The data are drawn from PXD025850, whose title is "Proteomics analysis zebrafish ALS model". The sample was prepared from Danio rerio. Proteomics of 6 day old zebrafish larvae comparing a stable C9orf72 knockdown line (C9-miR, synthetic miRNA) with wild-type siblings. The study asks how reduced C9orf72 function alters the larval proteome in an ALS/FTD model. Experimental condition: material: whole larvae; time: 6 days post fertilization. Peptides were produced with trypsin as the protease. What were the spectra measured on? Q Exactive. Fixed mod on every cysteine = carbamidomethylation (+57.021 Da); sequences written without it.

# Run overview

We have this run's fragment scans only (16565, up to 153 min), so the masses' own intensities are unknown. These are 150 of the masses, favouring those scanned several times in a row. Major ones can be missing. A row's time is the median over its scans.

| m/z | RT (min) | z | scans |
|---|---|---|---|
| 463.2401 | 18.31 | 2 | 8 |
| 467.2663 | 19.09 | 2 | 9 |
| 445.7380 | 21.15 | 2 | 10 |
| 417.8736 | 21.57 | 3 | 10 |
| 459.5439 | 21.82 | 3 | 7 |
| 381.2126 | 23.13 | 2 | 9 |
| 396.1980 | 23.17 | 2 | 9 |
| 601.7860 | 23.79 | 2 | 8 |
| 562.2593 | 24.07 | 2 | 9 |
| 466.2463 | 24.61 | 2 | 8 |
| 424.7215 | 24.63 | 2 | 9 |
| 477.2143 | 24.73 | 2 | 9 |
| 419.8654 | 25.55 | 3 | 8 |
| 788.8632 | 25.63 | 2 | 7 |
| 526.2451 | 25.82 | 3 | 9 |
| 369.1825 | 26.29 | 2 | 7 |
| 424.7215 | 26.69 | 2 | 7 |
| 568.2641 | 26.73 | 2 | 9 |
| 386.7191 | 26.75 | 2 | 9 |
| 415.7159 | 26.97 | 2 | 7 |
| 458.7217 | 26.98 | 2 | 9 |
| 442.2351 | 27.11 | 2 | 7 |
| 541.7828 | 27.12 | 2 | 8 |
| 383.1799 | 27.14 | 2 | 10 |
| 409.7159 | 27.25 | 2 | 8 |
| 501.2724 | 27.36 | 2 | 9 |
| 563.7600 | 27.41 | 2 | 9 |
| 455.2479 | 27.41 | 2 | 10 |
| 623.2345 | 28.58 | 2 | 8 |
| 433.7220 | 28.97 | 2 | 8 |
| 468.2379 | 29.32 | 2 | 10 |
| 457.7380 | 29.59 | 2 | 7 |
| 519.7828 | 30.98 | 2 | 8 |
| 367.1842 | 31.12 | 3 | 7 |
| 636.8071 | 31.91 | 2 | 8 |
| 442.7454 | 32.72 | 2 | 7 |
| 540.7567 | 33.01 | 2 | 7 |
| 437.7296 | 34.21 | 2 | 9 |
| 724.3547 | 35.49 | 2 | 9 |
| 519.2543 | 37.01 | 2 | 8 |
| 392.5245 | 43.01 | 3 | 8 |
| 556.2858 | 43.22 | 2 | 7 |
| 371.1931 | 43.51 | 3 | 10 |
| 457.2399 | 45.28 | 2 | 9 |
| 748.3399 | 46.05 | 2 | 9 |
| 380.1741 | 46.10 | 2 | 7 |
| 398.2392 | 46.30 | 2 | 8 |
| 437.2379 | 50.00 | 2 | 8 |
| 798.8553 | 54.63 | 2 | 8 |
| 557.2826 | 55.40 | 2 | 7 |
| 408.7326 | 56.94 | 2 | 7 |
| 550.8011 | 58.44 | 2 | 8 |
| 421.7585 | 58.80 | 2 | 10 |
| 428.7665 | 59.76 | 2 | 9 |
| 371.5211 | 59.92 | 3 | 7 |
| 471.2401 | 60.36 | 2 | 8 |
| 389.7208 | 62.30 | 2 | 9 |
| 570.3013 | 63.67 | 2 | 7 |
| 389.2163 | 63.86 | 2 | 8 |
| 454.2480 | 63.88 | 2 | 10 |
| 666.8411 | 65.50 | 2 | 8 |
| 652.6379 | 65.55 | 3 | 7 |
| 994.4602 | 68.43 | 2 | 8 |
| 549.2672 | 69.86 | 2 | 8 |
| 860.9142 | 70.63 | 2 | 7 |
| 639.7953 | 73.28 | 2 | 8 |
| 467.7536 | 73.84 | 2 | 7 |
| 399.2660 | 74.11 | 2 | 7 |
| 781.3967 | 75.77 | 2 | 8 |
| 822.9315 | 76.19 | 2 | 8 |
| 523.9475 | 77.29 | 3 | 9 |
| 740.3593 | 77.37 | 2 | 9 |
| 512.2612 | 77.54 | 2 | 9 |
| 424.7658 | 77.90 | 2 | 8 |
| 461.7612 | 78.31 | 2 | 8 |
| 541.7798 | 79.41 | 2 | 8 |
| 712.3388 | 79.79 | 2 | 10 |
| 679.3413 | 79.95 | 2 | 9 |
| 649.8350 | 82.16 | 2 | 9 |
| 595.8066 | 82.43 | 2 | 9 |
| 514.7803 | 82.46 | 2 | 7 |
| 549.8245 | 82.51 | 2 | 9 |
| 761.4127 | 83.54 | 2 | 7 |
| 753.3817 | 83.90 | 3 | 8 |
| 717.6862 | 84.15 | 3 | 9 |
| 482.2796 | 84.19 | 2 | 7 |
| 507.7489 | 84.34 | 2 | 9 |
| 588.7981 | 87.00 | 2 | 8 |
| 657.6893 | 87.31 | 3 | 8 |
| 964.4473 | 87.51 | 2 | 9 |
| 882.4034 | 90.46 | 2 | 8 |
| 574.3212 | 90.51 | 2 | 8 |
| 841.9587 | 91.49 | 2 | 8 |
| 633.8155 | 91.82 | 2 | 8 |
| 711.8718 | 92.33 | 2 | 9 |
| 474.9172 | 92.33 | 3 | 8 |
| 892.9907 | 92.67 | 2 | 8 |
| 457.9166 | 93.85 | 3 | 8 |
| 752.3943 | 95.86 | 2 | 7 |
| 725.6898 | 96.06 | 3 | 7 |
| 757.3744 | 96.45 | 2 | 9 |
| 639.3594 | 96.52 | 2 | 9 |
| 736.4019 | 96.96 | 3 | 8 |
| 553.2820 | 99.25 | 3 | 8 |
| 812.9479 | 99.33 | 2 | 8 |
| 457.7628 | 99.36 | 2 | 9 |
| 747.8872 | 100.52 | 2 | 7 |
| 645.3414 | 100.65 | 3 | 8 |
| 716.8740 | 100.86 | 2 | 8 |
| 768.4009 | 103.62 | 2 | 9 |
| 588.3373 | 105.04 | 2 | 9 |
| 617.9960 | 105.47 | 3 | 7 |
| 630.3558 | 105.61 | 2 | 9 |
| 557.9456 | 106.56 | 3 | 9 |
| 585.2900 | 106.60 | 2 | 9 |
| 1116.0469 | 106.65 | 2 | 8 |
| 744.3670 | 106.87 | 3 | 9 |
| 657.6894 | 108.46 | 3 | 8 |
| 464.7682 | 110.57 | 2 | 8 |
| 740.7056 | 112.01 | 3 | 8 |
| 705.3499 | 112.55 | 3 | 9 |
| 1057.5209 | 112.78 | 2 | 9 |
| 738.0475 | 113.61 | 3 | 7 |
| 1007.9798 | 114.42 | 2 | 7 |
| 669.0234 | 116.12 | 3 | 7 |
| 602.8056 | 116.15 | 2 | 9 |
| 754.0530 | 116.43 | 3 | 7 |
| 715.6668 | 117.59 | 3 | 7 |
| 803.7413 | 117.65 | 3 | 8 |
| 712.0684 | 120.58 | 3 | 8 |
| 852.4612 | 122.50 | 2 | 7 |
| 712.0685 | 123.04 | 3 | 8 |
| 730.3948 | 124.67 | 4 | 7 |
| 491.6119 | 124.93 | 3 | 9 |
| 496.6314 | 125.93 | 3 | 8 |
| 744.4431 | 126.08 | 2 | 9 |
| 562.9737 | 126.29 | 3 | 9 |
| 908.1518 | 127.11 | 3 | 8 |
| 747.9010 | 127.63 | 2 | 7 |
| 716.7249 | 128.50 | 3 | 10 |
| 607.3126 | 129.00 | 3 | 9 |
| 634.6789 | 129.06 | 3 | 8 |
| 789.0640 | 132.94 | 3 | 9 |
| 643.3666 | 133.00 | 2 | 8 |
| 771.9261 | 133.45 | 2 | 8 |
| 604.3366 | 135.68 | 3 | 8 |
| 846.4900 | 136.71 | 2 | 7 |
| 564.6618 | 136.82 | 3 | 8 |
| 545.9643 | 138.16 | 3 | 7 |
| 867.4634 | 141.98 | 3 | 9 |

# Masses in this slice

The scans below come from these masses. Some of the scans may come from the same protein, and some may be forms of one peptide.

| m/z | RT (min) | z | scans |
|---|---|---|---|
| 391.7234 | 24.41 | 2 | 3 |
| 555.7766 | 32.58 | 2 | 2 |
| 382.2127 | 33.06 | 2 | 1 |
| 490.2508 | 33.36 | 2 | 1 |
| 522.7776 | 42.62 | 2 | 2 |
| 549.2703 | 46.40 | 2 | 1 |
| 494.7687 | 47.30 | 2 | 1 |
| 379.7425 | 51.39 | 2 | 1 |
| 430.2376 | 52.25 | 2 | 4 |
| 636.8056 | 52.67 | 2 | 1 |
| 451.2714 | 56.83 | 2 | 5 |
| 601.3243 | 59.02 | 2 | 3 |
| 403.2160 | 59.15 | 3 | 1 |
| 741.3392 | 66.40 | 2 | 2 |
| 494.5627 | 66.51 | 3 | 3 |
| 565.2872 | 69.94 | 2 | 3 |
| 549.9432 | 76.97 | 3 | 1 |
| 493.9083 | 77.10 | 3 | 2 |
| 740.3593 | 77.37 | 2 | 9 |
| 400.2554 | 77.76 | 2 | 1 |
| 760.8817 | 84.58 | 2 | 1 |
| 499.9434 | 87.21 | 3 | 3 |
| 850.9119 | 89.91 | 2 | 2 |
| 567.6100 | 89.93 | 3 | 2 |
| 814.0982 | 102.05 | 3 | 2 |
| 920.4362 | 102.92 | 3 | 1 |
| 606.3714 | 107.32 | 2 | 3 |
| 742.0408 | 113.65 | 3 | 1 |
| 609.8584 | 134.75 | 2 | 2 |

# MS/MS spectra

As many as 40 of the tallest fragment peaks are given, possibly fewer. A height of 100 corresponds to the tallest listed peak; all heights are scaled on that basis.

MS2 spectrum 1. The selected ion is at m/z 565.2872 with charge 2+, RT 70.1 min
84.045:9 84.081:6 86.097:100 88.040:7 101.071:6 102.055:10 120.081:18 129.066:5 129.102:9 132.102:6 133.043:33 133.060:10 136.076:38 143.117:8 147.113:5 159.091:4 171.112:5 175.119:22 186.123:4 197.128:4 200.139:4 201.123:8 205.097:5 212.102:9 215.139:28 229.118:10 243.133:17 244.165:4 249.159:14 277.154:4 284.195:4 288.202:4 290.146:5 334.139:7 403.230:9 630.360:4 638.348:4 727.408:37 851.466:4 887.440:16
Ion assignments:
175.12: y1
290.15: y2
403.23: y3
630.36: y5
727.41: y6
887.44: y7
243.13: b2
215.14: a2
201.12: internal LD-CO
212.10: internal PN
229.12: internal LD
84.05: Imm-E-H2O
86.10: Imm-L/I
88.04: Imm-D
102.06: Imm-E
133.04: Imm-C(cam)
Best match: LECPNILDR - 99%
Source protein: Beta-crystallin A2 (cryba2a, Q6IQU2)

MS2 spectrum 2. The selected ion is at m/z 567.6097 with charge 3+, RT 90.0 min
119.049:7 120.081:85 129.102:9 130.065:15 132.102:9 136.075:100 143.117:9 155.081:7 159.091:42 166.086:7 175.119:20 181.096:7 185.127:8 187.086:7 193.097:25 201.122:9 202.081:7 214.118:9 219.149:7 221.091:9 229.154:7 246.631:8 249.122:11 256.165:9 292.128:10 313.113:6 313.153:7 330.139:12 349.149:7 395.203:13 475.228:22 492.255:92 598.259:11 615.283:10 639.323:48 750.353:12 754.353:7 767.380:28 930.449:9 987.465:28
Ion assignments:
175.12: y1
395.20: y3
492.26: y4
246.63: y4++
639.32: y5
767.38: y6
930.45: y7
987.47: y8
214.12: b2
615.28: b6
475.23: y4-NH3
750.35: y6-NH3
598.26: b6-NH3
754.35: b8-NH3
155.08: internal PG
193.10: internal GY-CO
202.08: internal NS
221.09: internal GY
292.13: internal YQ
330.14: internal NSGA
349.15: internal GYQ
120.08: Imm-F
136.08: Imm-Y
159.09: Imm-W
Best match: VNSGAWVGYQFPGYR - 99%
Source protein: Beta-crystallin A2 (cryba2a, Q6IQU2)

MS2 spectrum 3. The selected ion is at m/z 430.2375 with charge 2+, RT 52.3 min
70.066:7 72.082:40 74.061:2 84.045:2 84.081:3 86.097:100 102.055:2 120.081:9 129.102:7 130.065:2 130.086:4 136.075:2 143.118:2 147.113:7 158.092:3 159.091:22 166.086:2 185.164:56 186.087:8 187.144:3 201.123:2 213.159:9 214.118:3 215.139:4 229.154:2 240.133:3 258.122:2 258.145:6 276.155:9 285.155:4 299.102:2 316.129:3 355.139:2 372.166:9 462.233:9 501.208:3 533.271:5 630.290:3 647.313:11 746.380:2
Ion assignments:
147.11: y1
276.16: y2
462.23: y3
533.27: y4
647.31: y5
746.38: y6
213.16: b2
129.10: y1-H2O
130.09: y1-NH3
258.15: y2-H2O
630.29: y5-NH3
185.16: a2
158.09: internal NA-CO
186.09: internal NA
214.12: internal VN
258.12: internal AW
285.16: internal VNA
316.13: internal WE
372.17: internal NAW
501.21: internal NAWE
72.08: Imm-V
84.05: Imm-E-H2O
84.08: Imm-K-NH3
86.10: Imm-L/I
102.06: Imm-E
159.09: Imm-W
Best match: LVNAWEK - 99%
Source protein: Apolipoprotein A-II (apoa2, B3DFP9)

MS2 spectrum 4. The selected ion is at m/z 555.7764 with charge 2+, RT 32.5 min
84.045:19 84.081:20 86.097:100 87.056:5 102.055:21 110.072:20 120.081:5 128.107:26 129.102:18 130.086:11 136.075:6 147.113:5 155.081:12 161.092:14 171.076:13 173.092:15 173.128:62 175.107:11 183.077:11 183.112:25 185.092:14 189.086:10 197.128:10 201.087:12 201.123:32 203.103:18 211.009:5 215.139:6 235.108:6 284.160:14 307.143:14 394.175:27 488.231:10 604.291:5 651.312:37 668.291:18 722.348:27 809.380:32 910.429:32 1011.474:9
Ion assignments:
147.11: y1
307.14: y2
394.18: y3
651.31: y6
722.35: y7
809.38: y8
910.43: y9
1011.47: y10
201.12: b2
129.10: y1-H2O
130.09: y1-NH3
183.11: b2-H2O
284.16: b3-H2O
173.13: a2
161.09: internal TS-CO
171.08: internal TS-H2O
175.11: internal TT-CO
185.09: internal TT-H2O
189.09: internal TS
203.10: internal TT
84.08: Imm-K-NH3
Best match: VTTSAGTVSCK - 99%
Source protein: Amine oxidase (si:ch211-127i16.2, A0A8M9Q381)

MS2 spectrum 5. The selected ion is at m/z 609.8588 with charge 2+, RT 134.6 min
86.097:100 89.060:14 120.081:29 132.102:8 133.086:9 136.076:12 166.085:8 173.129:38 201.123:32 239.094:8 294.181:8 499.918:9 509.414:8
Ion assignments:
294.18: y2
201.12: b2
173.13: a2
86.10: Imm-L/I
120.08: Imm-F
Best match: SLVNLVDAIFK - 45%
Source protein: Disintegrin and metalloproteinase domain-containing protein 23 isoform X2 (adam23a, A0A8M2BD47), if the peptide is right

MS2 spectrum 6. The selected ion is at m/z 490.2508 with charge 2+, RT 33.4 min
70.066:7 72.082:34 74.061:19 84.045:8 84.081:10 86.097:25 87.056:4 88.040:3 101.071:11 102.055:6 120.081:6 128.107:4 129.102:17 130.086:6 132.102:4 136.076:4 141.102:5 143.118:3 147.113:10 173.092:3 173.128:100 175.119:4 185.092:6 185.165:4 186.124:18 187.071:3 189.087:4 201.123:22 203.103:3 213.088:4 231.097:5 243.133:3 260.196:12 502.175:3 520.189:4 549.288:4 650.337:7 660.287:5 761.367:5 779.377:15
Ion assignments:
147.11: y1
260.20: y2
549.29: y5
650.34: y6
779.38: y7
201.12: b2
129.10: y1-H2O
130.09: y1-NH3
761.37: y7-H2O
74.06: a1
173.13: a2
189.09: internal TS
203.10: internal ET-CO
213.09: internal ET-H2O
231.10: internal ET
72.08: Imm-V
84.05: Imm-E-H2O
84.08: Imm-K-NH3
86.10: Imm-L/I
88.04: Imm-D
102.06: Imm-E
Best match: TVETSSDIK - 99%
Source protein: Zinc transporter Slc39a7 (slc39a7, Q9PUB8)

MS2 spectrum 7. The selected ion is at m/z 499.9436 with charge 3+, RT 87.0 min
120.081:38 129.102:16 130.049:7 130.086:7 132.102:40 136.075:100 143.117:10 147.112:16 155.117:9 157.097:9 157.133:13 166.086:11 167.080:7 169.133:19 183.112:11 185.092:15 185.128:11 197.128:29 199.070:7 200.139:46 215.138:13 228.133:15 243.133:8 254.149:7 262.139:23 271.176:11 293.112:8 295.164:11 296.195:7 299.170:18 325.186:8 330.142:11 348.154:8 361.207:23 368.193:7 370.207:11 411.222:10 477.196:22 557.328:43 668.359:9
Ion assignments:
147.11: y1
262.14: y2
361.21: y3
557.33: y5
185.13: b2
299.17: b4
129.10: y1-H2O
130.09: y1-NH3
668.36: y6-H2O
157.13: a2
271.18: a4
228.13: internal GGL
296.20: internal PVV
411.22: internal PVVD
Best match: IAGGLASELEPVVDK - 90%
Source protein: Apolipoprotein A-II (apoa2, B3DFP9)

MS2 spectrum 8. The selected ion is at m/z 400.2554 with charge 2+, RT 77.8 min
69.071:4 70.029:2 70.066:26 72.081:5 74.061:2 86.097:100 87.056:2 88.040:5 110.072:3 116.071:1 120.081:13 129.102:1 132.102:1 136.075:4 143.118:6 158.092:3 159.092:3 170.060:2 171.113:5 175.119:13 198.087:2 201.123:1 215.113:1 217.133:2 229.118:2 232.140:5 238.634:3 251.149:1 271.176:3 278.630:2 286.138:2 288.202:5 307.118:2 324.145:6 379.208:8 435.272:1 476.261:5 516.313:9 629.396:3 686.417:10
Ion assignments:
175.12: y1
288.20: y2
516.31: y4
629.40: y5
686.42: y6
171.11: b2
158.09: y1-NH3
271.18: y2-NH3
143.12: a2
201.12: internal ID-CO
229.12: internal ID
286.14: internal GID
86.10: Imm-L/I
88.04: Imm-D
Best match: IGIDIIR - 85%
Source protein: 60 kDa heat shock protein, mitochondrial (hspd1, Q803B0)

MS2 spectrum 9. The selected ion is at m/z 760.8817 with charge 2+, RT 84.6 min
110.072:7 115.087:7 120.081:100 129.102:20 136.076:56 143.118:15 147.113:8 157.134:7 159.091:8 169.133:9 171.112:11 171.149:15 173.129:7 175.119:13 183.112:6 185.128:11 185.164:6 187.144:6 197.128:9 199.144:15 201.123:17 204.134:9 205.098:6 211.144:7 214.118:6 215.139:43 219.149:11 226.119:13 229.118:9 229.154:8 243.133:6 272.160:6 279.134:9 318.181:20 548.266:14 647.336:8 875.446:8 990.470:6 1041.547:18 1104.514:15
Ion assignments:
147.11: y1
204.13: y2
548.27: y5
647.34: y6
875.45: y8
990.47: y9
1104.51: y10
171.11: b2
318.18: b3
129.10: y1-H2O
143.12: a2
120.08: Imm-F
Best match: LGFVNDLDVTQDGK - 99%
Source protein: Adipocyte plasma membrane-associated protein (apmap, Q803F5)

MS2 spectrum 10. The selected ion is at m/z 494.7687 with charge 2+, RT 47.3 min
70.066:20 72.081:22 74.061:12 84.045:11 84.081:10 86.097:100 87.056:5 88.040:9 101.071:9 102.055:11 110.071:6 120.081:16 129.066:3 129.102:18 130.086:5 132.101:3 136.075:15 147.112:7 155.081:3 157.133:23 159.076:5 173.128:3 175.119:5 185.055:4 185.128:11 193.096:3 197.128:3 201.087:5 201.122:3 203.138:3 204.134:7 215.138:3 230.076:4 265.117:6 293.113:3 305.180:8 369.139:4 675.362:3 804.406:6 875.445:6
Ion assignments:
147.11: y1
204.13: y2
305.18: y3
675.36: y6
804.41: y7
875.45: y8
185.13: b2
129.10: y1-H2O
130.09: y1-NH3
201.12: y4-NH3++
157.13: a2
159.08: internal TG
197.13: internal LT-H2O
201.09: internal AE
215.14: internal LT
74.06: Imm-T
84.05: Imm-E-H2O
84.08: Imm-K-NH3
86.10: Imm-L/I
101.07: Imm-Q
102.06: Imm-E
Best match: LAEEQLTGK - 99%
Source protein: Sex hormone-binding globulin (shbg, Q64HD0)

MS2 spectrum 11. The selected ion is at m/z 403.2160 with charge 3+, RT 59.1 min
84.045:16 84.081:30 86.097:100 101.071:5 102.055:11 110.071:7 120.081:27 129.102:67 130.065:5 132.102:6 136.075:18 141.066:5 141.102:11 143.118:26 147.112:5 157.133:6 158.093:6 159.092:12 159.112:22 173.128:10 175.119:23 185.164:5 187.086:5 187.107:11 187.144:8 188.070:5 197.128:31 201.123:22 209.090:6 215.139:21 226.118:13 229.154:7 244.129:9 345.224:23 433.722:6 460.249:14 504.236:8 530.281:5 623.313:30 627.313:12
Ion assignments:
175.12: y1
345.22: y3
460.25: y4
623.31: y5
433.72: y7++
158.09: y1-NH3
102.06: a1
215.14: a2
84.05: Imm-E-H2O
84.08: Imm-K-NH3
86.10: Imm-L/I
136.08: Imm-Y
Best match: ELVDKYDGLR - 99%
Source protein: Apolipoprotein A-II (apoa2, B3DFP9)

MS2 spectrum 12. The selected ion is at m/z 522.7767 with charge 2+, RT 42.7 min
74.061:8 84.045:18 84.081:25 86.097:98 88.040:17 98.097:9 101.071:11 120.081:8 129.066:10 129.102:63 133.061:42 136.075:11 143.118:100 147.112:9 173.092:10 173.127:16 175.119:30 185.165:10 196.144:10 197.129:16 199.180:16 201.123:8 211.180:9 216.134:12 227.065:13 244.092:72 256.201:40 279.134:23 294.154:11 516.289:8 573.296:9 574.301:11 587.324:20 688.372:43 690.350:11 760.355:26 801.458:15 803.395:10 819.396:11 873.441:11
Ion assignments:
175.12: y1
516.29: y5
587.32: y6
688.37: y7
801.46: y8
244.09: b2
227.07: b2-NH3
88.04: a1
74.06: Imm-T
84.05: Imm-Q-NH3
86.10: Imm-L/I
101.07: Imm-Q
Best match: DQITAGNAVR - 99%
Source protein: Bifunctional phosphoribosylaminoimidazole carboxylase/phosphoribosylaminoimidazole succinocarboxamide synthetase isoform X1 (paics, A0AB32TF25)

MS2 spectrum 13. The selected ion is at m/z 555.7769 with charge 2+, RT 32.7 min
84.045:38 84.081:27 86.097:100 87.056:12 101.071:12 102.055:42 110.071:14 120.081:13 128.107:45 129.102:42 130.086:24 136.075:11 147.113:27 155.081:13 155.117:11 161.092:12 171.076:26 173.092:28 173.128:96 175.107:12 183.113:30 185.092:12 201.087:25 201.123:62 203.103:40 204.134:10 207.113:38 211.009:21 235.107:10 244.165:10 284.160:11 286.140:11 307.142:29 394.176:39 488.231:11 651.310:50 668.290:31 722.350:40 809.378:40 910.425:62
Same precursor as scan 4 and at about the same time. The peaks in common include scan 4's b2, y1, y2, y3, y6, y7, y8 and y9.
Ion assignments:
147.11: y1
307.14: y2
394.18: y3
651.31: y6
722.35: y7
809.38: y8
910.43: y9
201.12: b2
129.10: y1-H2O
130.09: y1-NH3
183.11: b2-H2O
284.16: b3-H2O
173.13: a2
175.11: internal TT-CO
185.09: internal TT-H2O
203.10: internal TT
84.08: Imm-K-NH3
Best match: VTTSAGTVSCK - 99%
Source protein: Amine oxidase (si:ch211-127i16.2, A0A8M9Q381)

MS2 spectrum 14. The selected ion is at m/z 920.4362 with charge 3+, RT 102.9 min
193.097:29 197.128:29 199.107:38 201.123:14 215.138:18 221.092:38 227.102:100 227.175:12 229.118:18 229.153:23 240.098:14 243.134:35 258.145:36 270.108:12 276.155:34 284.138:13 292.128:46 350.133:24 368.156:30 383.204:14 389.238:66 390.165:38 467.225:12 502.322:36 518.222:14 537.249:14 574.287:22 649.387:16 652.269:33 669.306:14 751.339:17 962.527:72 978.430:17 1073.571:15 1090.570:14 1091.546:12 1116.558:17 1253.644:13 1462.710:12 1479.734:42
Ion assignments:
276.16: y2
389.24: y3
502.32: y4
649.39: y5
962.53: y8
1090.57: y9
1253.64: y10
1479.73: y12
669.31: b6
258.15: y2-H2O
1073.57: y9-NH3
1462.71: y12-NH3
368.16: b4-H2O
652.27: b6-NH3
751.34: b7-NH3
193.10: internal GY-CO
199.11: internal PE-CO
215.14: internal LE-CO
221.09: internal GY
227.10: internal PE
227.18: internal IL
243.13: internal LE
284.14: internal PW
292.13: internal YQ
350.13: internal GYE
383.20: internal PWV
390.17: internal EYP
518.22: internal PEYQ
Best match: VDNGPWVGYEYPEYQGQQFILEK - 90%
Source protein: Beta-crystallin A2 (cryba2a, Q6IQU2)

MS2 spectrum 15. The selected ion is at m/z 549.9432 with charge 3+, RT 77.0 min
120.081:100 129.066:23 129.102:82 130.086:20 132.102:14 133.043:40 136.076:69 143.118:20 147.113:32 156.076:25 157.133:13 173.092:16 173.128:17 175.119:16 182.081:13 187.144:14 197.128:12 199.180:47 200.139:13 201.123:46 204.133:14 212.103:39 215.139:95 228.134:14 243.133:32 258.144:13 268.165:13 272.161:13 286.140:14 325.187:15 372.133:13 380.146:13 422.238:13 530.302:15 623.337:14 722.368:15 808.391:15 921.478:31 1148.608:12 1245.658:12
Compared with scan 1, this peptide measures about 518.25 Da heavier. The peaks in common include scan 1's b2. Shifted by that mass: scan 1's y2 to 808.39 (y6 here), y3 to 921.48 (y7 here), y5 to 1148.61 (y9 here), y6 to 1245.66 (y10 here).
Ion assignments:
147.11: y1
422.24: y3
808.39: y6
921.48: y7
1148.61: y9
1245.66: y10
623.34: y10++
243.13: b2
129.10: y1-H2O
130.09: y1-NH3
258.14: y2-NH3
215.14: a2
325.19: internal PNI
372.13: internal CPN
120.08: Imm-F
133.04: Imm-C(cam)
Best match: LECPNILDRDFQK - 99%
Source protein: Beta-crystallin A2 (cryba2a, Q6IQU2)

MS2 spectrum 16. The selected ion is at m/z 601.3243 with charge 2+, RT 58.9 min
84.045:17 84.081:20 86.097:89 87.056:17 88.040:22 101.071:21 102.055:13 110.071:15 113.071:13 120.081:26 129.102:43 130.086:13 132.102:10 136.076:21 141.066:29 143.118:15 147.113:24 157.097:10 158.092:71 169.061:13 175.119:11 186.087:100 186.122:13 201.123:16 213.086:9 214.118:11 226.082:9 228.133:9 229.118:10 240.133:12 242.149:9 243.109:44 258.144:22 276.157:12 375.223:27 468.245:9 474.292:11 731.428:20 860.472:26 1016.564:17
Ion assignments:
147.11: y1
276.16: y2
375.22: y3
474.29: y4
731.43: y7
860.47: y8
1016.56: y10
186.09: b2
243.11: b3
129.10: y1-H2O
130.09: y1-NH3
258.14: y2-H2O
169.06: b2-NH3
226.08: b3-NH3
87.06: a1
158.09: a2
157.10: internal GV
201.12: internal SL
228.13: internal AGV
229.12: internal VE
84.05: Imm-E-H2O
84.08: Imm-K-NH3
86.10: Imm-L/I
102.06: Imm-E
Best match: NAGVEGSLVVEK - 99%
Source protein: 60 kDa heat shock protein, mitochondrial (hspd1, Q803B0)

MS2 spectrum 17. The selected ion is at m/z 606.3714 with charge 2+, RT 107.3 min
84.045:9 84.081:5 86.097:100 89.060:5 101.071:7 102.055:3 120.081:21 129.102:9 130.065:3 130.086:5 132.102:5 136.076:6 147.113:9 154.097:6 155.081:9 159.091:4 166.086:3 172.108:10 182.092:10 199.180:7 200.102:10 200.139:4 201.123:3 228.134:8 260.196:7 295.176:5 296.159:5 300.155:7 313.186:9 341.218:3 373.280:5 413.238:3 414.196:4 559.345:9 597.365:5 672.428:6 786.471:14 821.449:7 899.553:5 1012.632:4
Ion assignments:
147.11: y1
260.20: y2
373.28: y3
559.35: y5
672.43: y6
786.47: y7
899.55: y8
1012.63: y9
200.10: b2
313.19: b3
129.10: y1-H2O
130.09: y1-NH3
182.09: b2-H2O
295.18: b3-H2O
296.16: b3-NH3
821.45: b8-H2O
101.07: a1
172.11: a2
597.37: p-H2O++
200.14: internal IN-CO
228.13: internal IN
300.16: internal IGE
341.22: internal LIN
413.24: internal IGEI
414.20: internal NIGE
84.05: Imm-E-H2O
84.08: Imm-K-NH3
86.10: Imm-L/I
102.06: Imm-E
Best match: QALINIGEILK - 99%
Source protein: 2-iminobutanoate/2-iminopropanoate deaminase (rida, Q6AXL2)

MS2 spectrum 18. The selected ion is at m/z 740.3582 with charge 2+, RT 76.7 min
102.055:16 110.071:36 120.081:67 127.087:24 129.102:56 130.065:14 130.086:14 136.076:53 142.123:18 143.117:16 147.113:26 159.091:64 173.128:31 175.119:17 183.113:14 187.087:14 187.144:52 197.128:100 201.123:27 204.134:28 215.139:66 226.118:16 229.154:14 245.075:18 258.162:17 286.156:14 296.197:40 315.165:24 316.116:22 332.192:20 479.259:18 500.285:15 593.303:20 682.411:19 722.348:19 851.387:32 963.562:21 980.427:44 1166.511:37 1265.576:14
Ion assignments:
147.11: y1
204.13: y2
332.19: y3
479.26: y4
593.30: y5
722.35: y6
851.39: y7
980.43: y8
1166.51: y9
1265.58: y10
215.14: b2
500.29: b4
129.10: y1-H2O
130.09: y1-NH3
315.17: y3-NH3
197.13: b2-H2O
296.20: b3-H2O
187.14: a2
173.13: internal TV-CO
183.11: internal TV-H2O
201.12: internal TV
258.16: internal VW-CO
286.16: internal VW
102.06: Imm-E
120.08: Imm-F
159.09: Imm-W
Best match: ITVWEEENFQGK - 99%
Source protein: Beta-crystallin A2 (cryba2a, Q6IQU2)

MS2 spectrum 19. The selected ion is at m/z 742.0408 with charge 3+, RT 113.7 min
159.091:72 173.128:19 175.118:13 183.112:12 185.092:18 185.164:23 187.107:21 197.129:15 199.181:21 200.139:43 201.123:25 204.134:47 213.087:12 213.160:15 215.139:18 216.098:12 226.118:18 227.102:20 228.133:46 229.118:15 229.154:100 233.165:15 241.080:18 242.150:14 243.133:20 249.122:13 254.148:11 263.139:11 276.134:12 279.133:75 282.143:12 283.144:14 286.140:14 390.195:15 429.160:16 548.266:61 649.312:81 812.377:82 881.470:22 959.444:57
Ion assignments:
204.13: y2
390.20: y4
548.27: y6
649.31: y7
812.38: y8
959.44: y9
213.16: b2
881.47: b9
187.11: y2-NH3
185.16: a2
254.15: internal VGP
286.14: internal IGD
Best match: LVGPESLANIGDVFYTGTADGK - 90%
Source protein: Adipocyte plasma membrane-associated protein (apmap, Q803F5)

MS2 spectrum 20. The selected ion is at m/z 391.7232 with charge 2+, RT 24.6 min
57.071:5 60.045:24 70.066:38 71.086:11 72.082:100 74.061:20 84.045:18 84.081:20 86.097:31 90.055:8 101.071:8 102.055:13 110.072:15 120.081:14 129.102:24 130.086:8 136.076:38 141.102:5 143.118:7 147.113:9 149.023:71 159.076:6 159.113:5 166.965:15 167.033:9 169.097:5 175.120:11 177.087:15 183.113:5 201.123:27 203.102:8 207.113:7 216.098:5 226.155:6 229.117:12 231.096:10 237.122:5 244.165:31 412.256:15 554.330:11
Ion assignments:
147.11: y1
244.17: y2
412.26: y4
554.33: y6
229.12: b2
129.10: y1-H2O
130.09: y1-NH3
226.16: y2-H2O
201.12: a2
70.07: Imm-P
72.08: Imm-V
84.05: Imm-E-H2O
84.08: Imm-K-NH3
102.06: Imm-E
Best match: VEAAPAPK - 98%
Source protein: Nascent polypeptide-associated complex subunit alpha isoform X1 (naca, A0AC58IIH6)

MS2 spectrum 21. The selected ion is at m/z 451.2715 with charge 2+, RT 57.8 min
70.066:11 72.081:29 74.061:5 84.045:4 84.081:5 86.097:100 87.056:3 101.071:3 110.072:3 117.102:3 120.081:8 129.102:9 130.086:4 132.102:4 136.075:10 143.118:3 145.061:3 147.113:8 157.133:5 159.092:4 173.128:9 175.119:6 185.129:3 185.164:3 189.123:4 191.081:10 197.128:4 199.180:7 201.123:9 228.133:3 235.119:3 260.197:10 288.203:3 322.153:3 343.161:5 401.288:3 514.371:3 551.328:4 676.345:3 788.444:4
Ion assignments:
147.11: y1
260.20: y2
788.44: y8
201.12: b2
129.10: y1-H2O
130.09: y1-NH3
173.13: a2
228.13: internal GVA
343.16: internal DGVA
72.08: Imm-V
84.08: Imm-K-NH3
86.10: Imm-L/I
Best match: LSDGVAVIK - 98%
Source protein: 60 kDa heat shock protein, mitochondrial (hspd1, Q803B0)

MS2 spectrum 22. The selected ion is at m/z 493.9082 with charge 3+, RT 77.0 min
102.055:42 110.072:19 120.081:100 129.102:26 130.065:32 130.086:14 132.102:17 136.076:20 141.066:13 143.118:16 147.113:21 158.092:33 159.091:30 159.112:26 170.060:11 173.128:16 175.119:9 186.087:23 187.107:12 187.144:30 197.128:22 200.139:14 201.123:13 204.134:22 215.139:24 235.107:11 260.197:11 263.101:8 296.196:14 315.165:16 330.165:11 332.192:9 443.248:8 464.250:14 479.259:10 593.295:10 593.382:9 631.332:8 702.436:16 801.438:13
The same neutral mass as scan 18, in a different charge state and at about the same time. Shared peaks include scan 18's b2, y1, y2, y3 and y4.
Ion assignments:
147.11: y1
204.13: y2
332.19: y3
479.26: y4
215.14: b2
129.10: y1-H2O
130.09: y1-NH3
187.11: y2-NH3
315.17: y3-NH3
197.13: b2-H2O
296.20: b3-H2O
187.14: a2
158.09: internal QG-CO
173.13: internal TV-CO
186.09: internal QG
201.12: internal TV
102.06: Imm-E
120.08: Imm-F
159.09: Imm-W
Best match: ITVWEEENFQGK - 99%
Source protein: Beta-crystallin A2 (cryba2a, Q6IQU2)

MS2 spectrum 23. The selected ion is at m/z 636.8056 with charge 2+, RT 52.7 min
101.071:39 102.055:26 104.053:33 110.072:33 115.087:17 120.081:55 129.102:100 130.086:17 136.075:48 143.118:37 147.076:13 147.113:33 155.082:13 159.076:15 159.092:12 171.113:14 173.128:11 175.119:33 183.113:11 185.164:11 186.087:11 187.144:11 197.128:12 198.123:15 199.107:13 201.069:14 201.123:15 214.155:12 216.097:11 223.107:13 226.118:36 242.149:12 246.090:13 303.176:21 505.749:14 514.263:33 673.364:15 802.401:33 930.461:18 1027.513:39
Ion assignments:
175.12: y1
303.18: y2
673.36: y5
802.40: y6
930.46: y7
1027.51: y8
514.26: y8++
246.09: b2
505.75: y8-NH3++
101.07: Imm-Q
102.06: Imm-E
104.05: Imm-M
Best match: MNPQEQLEQR - 99%
Source protein: a variant or close relative of Beta-crystallin A2 (cryba2a, Q6IQU2)

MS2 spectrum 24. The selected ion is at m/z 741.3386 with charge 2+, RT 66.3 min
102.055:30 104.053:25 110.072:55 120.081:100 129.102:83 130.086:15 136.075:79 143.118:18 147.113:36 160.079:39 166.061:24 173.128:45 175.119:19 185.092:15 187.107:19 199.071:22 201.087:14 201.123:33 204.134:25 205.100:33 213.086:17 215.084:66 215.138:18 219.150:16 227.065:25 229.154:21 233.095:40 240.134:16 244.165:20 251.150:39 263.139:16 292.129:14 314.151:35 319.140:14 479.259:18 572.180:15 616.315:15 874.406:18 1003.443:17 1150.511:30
Ion assignments:
147.11: y1
204.13: y2
479.26: y4
616.32: y5
874.41: y7
1003.44: y8
1150.51: y9
233.10: b2
129.10: y1-H2O
130.09: y1-NH3
187.11: y2-NH3
215.08: b2-H2O
314.15: b3-H2O
205.10: a2
173.13: internal TV-CO
201.12: internal TV
102.06: Imm-E
104.05: Imm-M
110.07: Imm-H
120.08: Imm-F
Best match: MTVFEEEHFQGK - 99%
Source protein: a variant or close relative of Beta-crystallin A2 (cryba2a, Q6IQU2)

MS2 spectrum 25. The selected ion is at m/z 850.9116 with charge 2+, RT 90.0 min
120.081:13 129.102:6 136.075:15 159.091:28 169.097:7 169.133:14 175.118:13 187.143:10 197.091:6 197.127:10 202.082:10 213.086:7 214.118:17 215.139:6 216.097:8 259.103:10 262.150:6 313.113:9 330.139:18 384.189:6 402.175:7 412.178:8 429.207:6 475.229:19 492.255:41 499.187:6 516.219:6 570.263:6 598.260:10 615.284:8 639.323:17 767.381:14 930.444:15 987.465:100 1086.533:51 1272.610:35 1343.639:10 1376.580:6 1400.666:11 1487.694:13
Same neutral mass as scan 2, in a different charge state and at about the same time. Recurring here: scan 2's b2, b6, y1, y4, y5, y6, y7 and y8.
Ion assignments:
175.12: y1
492.26: y4
639.32: y5
767.38: y6
930.44: y7
987.47: y8
1086.53: y9
1272.61: y10
1343.64: y11
1400.67: y12
1487.69: y13
214.12: b2
429.21: b5
615.28: b6
475.23: y4-NH3
197.09: b2-NH3
412.18: b5-NH3
598.26: b6-NH3
202.08: internal NS
216.10: internal SGA
259.10: internal NSG
330.14: internal NSGA
402.18: internal SGAW
120.08: Imm-F
136.08: Imm-Y
159.09: Imm-W
Best match: VNSGAWVGYQFPGYR - 99%
Source protein: Beta-crystallin A2 (cryba2a, Q6IQU2)

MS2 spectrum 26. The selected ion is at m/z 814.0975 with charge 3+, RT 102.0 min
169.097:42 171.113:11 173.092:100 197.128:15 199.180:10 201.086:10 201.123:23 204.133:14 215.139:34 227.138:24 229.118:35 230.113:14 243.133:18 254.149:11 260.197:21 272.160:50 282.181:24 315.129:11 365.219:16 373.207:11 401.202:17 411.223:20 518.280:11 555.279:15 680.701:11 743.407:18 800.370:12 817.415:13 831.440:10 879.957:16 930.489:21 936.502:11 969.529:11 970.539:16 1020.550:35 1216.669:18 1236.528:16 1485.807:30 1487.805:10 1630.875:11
Ion assignments:
260.20: y2
518.28: y4
831.44: y7
1216.67: y11
1485.81: y14
743.41: y14++
879.96: y17++
936.50: y18++
1020.55: y20++
173.09: b2
272.16: b3
401.20: b4
254.15: b3-H2O
373.21: a4
169.10: internal PA
171.11: internal AV
201.12: internal SL
215.14: internal LE-CO
229.12: internal VE
230.11: internal TAG
243.13: internal LE
282.18: internal PAL
411.22: internal EPAL
555.28: internal PALEGS
Best match: TAVEPALEGSPTAGSLKDVVEELK - 90%
Source protein: Apolipoprotein A-II (apoa2, B3DFP9)

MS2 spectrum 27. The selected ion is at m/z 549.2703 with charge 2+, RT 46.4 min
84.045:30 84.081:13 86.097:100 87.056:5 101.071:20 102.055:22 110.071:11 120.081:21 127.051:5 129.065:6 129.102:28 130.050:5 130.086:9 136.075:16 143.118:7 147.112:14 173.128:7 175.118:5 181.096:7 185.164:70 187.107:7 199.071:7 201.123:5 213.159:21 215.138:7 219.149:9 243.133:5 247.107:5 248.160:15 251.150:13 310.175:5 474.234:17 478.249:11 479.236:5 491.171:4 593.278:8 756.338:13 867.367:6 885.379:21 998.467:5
Ion assignments:
147.11: y1
248.16: y2
478.25: y4
593.28: y5
756.34: y6
885.38: y7
998.47: y8
213.16: b2
129.10: y1-H2O
130.09: y1-NH3
867.37: y7-H2O
185.16: a2
215.14: internal LE-CO
243.13: internal LE
84.05: Imm-E-H2O
84.08: Imm-K-NH3
86.10: Imm-L/I
102.06: Imm-E
136.08: Imm-Y
Best match: VLEYDTETK - 99%
Source protein: Adipocyte plasma membrane-associated protein (apmap, Q803F5)

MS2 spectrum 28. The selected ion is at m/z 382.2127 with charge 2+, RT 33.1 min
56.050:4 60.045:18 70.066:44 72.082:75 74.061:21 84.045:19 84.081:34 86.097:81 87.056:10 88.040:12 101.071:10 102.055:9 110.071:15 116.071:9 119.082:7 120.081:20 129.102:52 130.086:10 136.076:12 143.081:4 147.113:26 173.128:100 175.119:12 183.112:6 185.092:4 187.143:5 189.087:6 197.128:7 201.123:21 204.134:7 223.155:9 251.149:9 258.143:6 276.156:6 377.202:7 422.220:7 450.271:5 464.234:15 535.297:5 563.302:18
Ion assignments:
147.11: y1
276.16: y2
377.20: y3
464.23: y4
563.30: y5
201.12: b2
129.10: y1-H2O
130.09: y1-NH3
258.14: y2-H2O
183.11: b2-H2O
60.05: a1
173.13: a2
189.09: internal ST
72.08: Imm-V
74.06: Imm-T
84.05: Imm-E-H2O
84.08: Imm-K-NH3
86.10: Imm-L/I
102.06: Imm-E
Best match: SLVSTEK - 95%
Source protein: Adipocyte plasma membrane-associated protein (apmap, Q803F5)

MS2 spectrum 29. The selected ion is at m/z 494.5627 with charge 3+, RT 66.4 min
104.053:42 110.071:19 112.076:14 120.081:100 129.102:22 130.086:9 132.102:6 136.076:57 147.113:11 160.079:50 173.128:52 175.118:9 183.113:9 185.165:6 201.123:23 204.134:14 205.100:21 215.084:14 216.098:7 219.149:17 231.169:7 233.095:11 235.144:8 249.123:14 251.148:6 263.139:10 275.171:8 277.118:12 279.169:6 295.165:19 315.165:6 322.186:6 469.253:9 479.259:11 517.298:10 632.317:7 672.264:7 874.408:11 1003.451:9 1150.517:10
Same neutral mass as scan 24, in a different charge state and at about the same time. Shared peaks include that scan's b2, y1, y2, y4, y7, y8 and y9.
Ion assignments:
147.11: y1
204.13: y2
479.26: y4
874.41: y7
1003.45: y8
1150.52: y9
233.10: b2
129.10: y1-H2O
130.09: y1-NH3
315.17: y3-NH3
215.08: b2-H2O
205.10: a2
173.13: internal TV-CO
183.11: internal TV-H2O
201.12: internal TV
249.12: internal FE-CO
277.12: internal FE
104.05: Imm-M
110.07: Imm-H
120.08: Imm-F
Best match: MTVFEEEHFQGK - 99%
Source protein: a variant or close relative of Beta-crystallin A2 (cryba2a, Q6IQU2)

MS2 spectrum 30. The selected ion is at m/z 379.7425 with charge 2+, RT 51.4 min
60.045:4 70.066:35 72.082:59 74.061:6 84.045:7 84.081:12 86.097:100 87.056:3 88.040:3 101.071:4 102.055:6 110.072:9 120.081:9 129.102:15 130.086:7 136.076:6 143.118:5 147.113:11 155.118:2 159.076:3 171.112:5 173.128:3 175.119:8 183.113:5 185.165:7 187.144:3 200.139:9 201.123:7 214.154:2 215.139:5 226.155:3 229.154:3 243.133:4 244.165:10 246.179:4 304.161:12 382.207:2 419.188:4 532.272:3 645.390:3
Ion assignments:
147.11: y1
246.18: y2
244.17: y5++
645.39: y7
171.11: b2
129.10: y1-H2O
130.09: y1-NH3
229.15: y2-NH3
382.21: b5-H2O
143.12: a2
159.08: internal GT
72.08: Imm-V
74.06: Imm-T
84.08: Imm-K-NH3
86.10: Imm-L/I
Best match: LGTAGLVK - 98%
Source protein: T-complex protein 1 subunit epsilon (cct5, Q6NVI6)

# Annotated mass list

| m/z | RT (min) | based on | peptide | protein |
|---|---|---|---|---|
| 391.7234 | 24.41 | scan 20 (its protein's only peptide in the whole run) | VEAAPAPK | naca (rests on one peptide) |
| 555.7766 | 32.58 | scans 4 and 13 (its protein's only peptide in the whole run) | VTTSAGTVSCK | si:ch211-127i16.2 (rests on one peptide) |
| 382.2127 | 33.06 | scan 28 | SLVSTEK | apmap |
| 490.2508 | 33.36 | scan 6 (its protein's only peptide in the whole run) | TVETSSDIK | slc39a7 (rests on one peptide) |
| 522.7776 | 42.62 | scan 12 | DQITAGNAVR | paics |
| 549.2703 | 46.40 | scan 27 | VLEYDTETK | apmap |
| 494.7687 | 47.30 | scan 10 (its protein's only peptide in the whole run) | LAEEQLTGK | shbg (rests on one peptide) |
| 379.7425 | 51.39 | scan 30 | LGTAGLVK | cct5 |
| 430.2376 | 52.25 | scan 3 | LVNAWEK | apoa2 |
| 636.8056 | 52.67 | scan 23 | MNPQEQLEQR | a variant or close relative of cryba2a |
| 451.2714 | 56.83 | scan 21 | LSDGVAVIK | hspd1 |
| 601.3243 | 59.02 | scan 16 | NAGVEGSLVVEK | hspd1 |
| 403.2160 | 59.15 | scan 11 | ELVDKYDGLR | apoa2 |
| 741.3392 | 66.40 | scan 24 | MTVFEEEHFQGK | a variant or close relative of cryba2a |
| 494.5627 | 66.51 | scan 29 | MTVFEEEHFQGK | a variant or close relative of cryba2a |
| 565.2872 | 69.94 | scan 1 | LECPNILDR | cryba2a |
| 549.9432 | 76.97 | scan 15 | LECPNILDRDFQK | cryba2a |
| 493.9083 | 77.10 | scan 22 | ITVWEEENFQGK | cryba2a |
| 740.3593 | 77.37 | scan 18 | ITVWEEENFQGK | cryba2a |
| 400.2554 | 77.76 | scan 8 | IGIDIIR | hspd1 |
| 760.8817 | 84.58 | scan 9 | LGFVNDLDVTQDGK | apmap |
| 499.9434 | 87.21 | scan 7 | IAGGLASELEPVVDK | apoa2 |
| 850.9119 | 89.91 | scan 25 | VNSGAWVGYQFPGYR | cryba2a |
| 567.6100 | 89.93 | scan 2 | VNSGAWVGYQFPGYR | cryba2a |
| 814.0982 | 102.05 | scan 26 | TAVEPALEGSPTAGSLKDVVEELK | apoa2 |
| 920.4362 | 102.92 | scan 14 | VDNGPWVGYEYPEYQGQQFILEK | cryba2a |
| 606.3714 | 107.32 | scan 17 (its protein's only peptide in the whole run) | QALINIGEILK | rida (rests on one peptide) |
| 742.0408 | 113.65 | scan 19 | LVGPESLANIGDVFYTGTADGK | apmap |
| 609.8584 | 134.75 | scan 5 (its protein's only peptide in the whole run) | SLVNLVDAIFK (only a guess) | adam23a, if the peptide is right (rests on one peptide) |

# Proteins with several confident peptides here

- Scans 1, 2, 14, 15, 18, 22, 23, 24, 25 and 29: 7 peptides of Beta-crystallin A2 (cryba2a, Q6IQU2) or of its close relatives.
- Scans 3, 7, 11 and 26: 4 peptides of Apolipoprotein A-II (apoa2, B3DFP9). These scans cover residues 28-37, 44-50, 53-76 and 87-101 of its 141 residues.
- Scans 8, 16 and 21: 3 peptides of 60 kDa heat shock protein, mitochondrial (hspd1, Q803B0). These scans cover residues 397-405, 463-469 and 482-493 of its 575 residues.
- Scans 9, 19, 27 and 28: 4 peptides of Adipocyte plasma membrane-associated protein (apmap, Q803F5). These scans cover residues 98-119, 183-189, 196-209 and 238-246 of its 415 residues.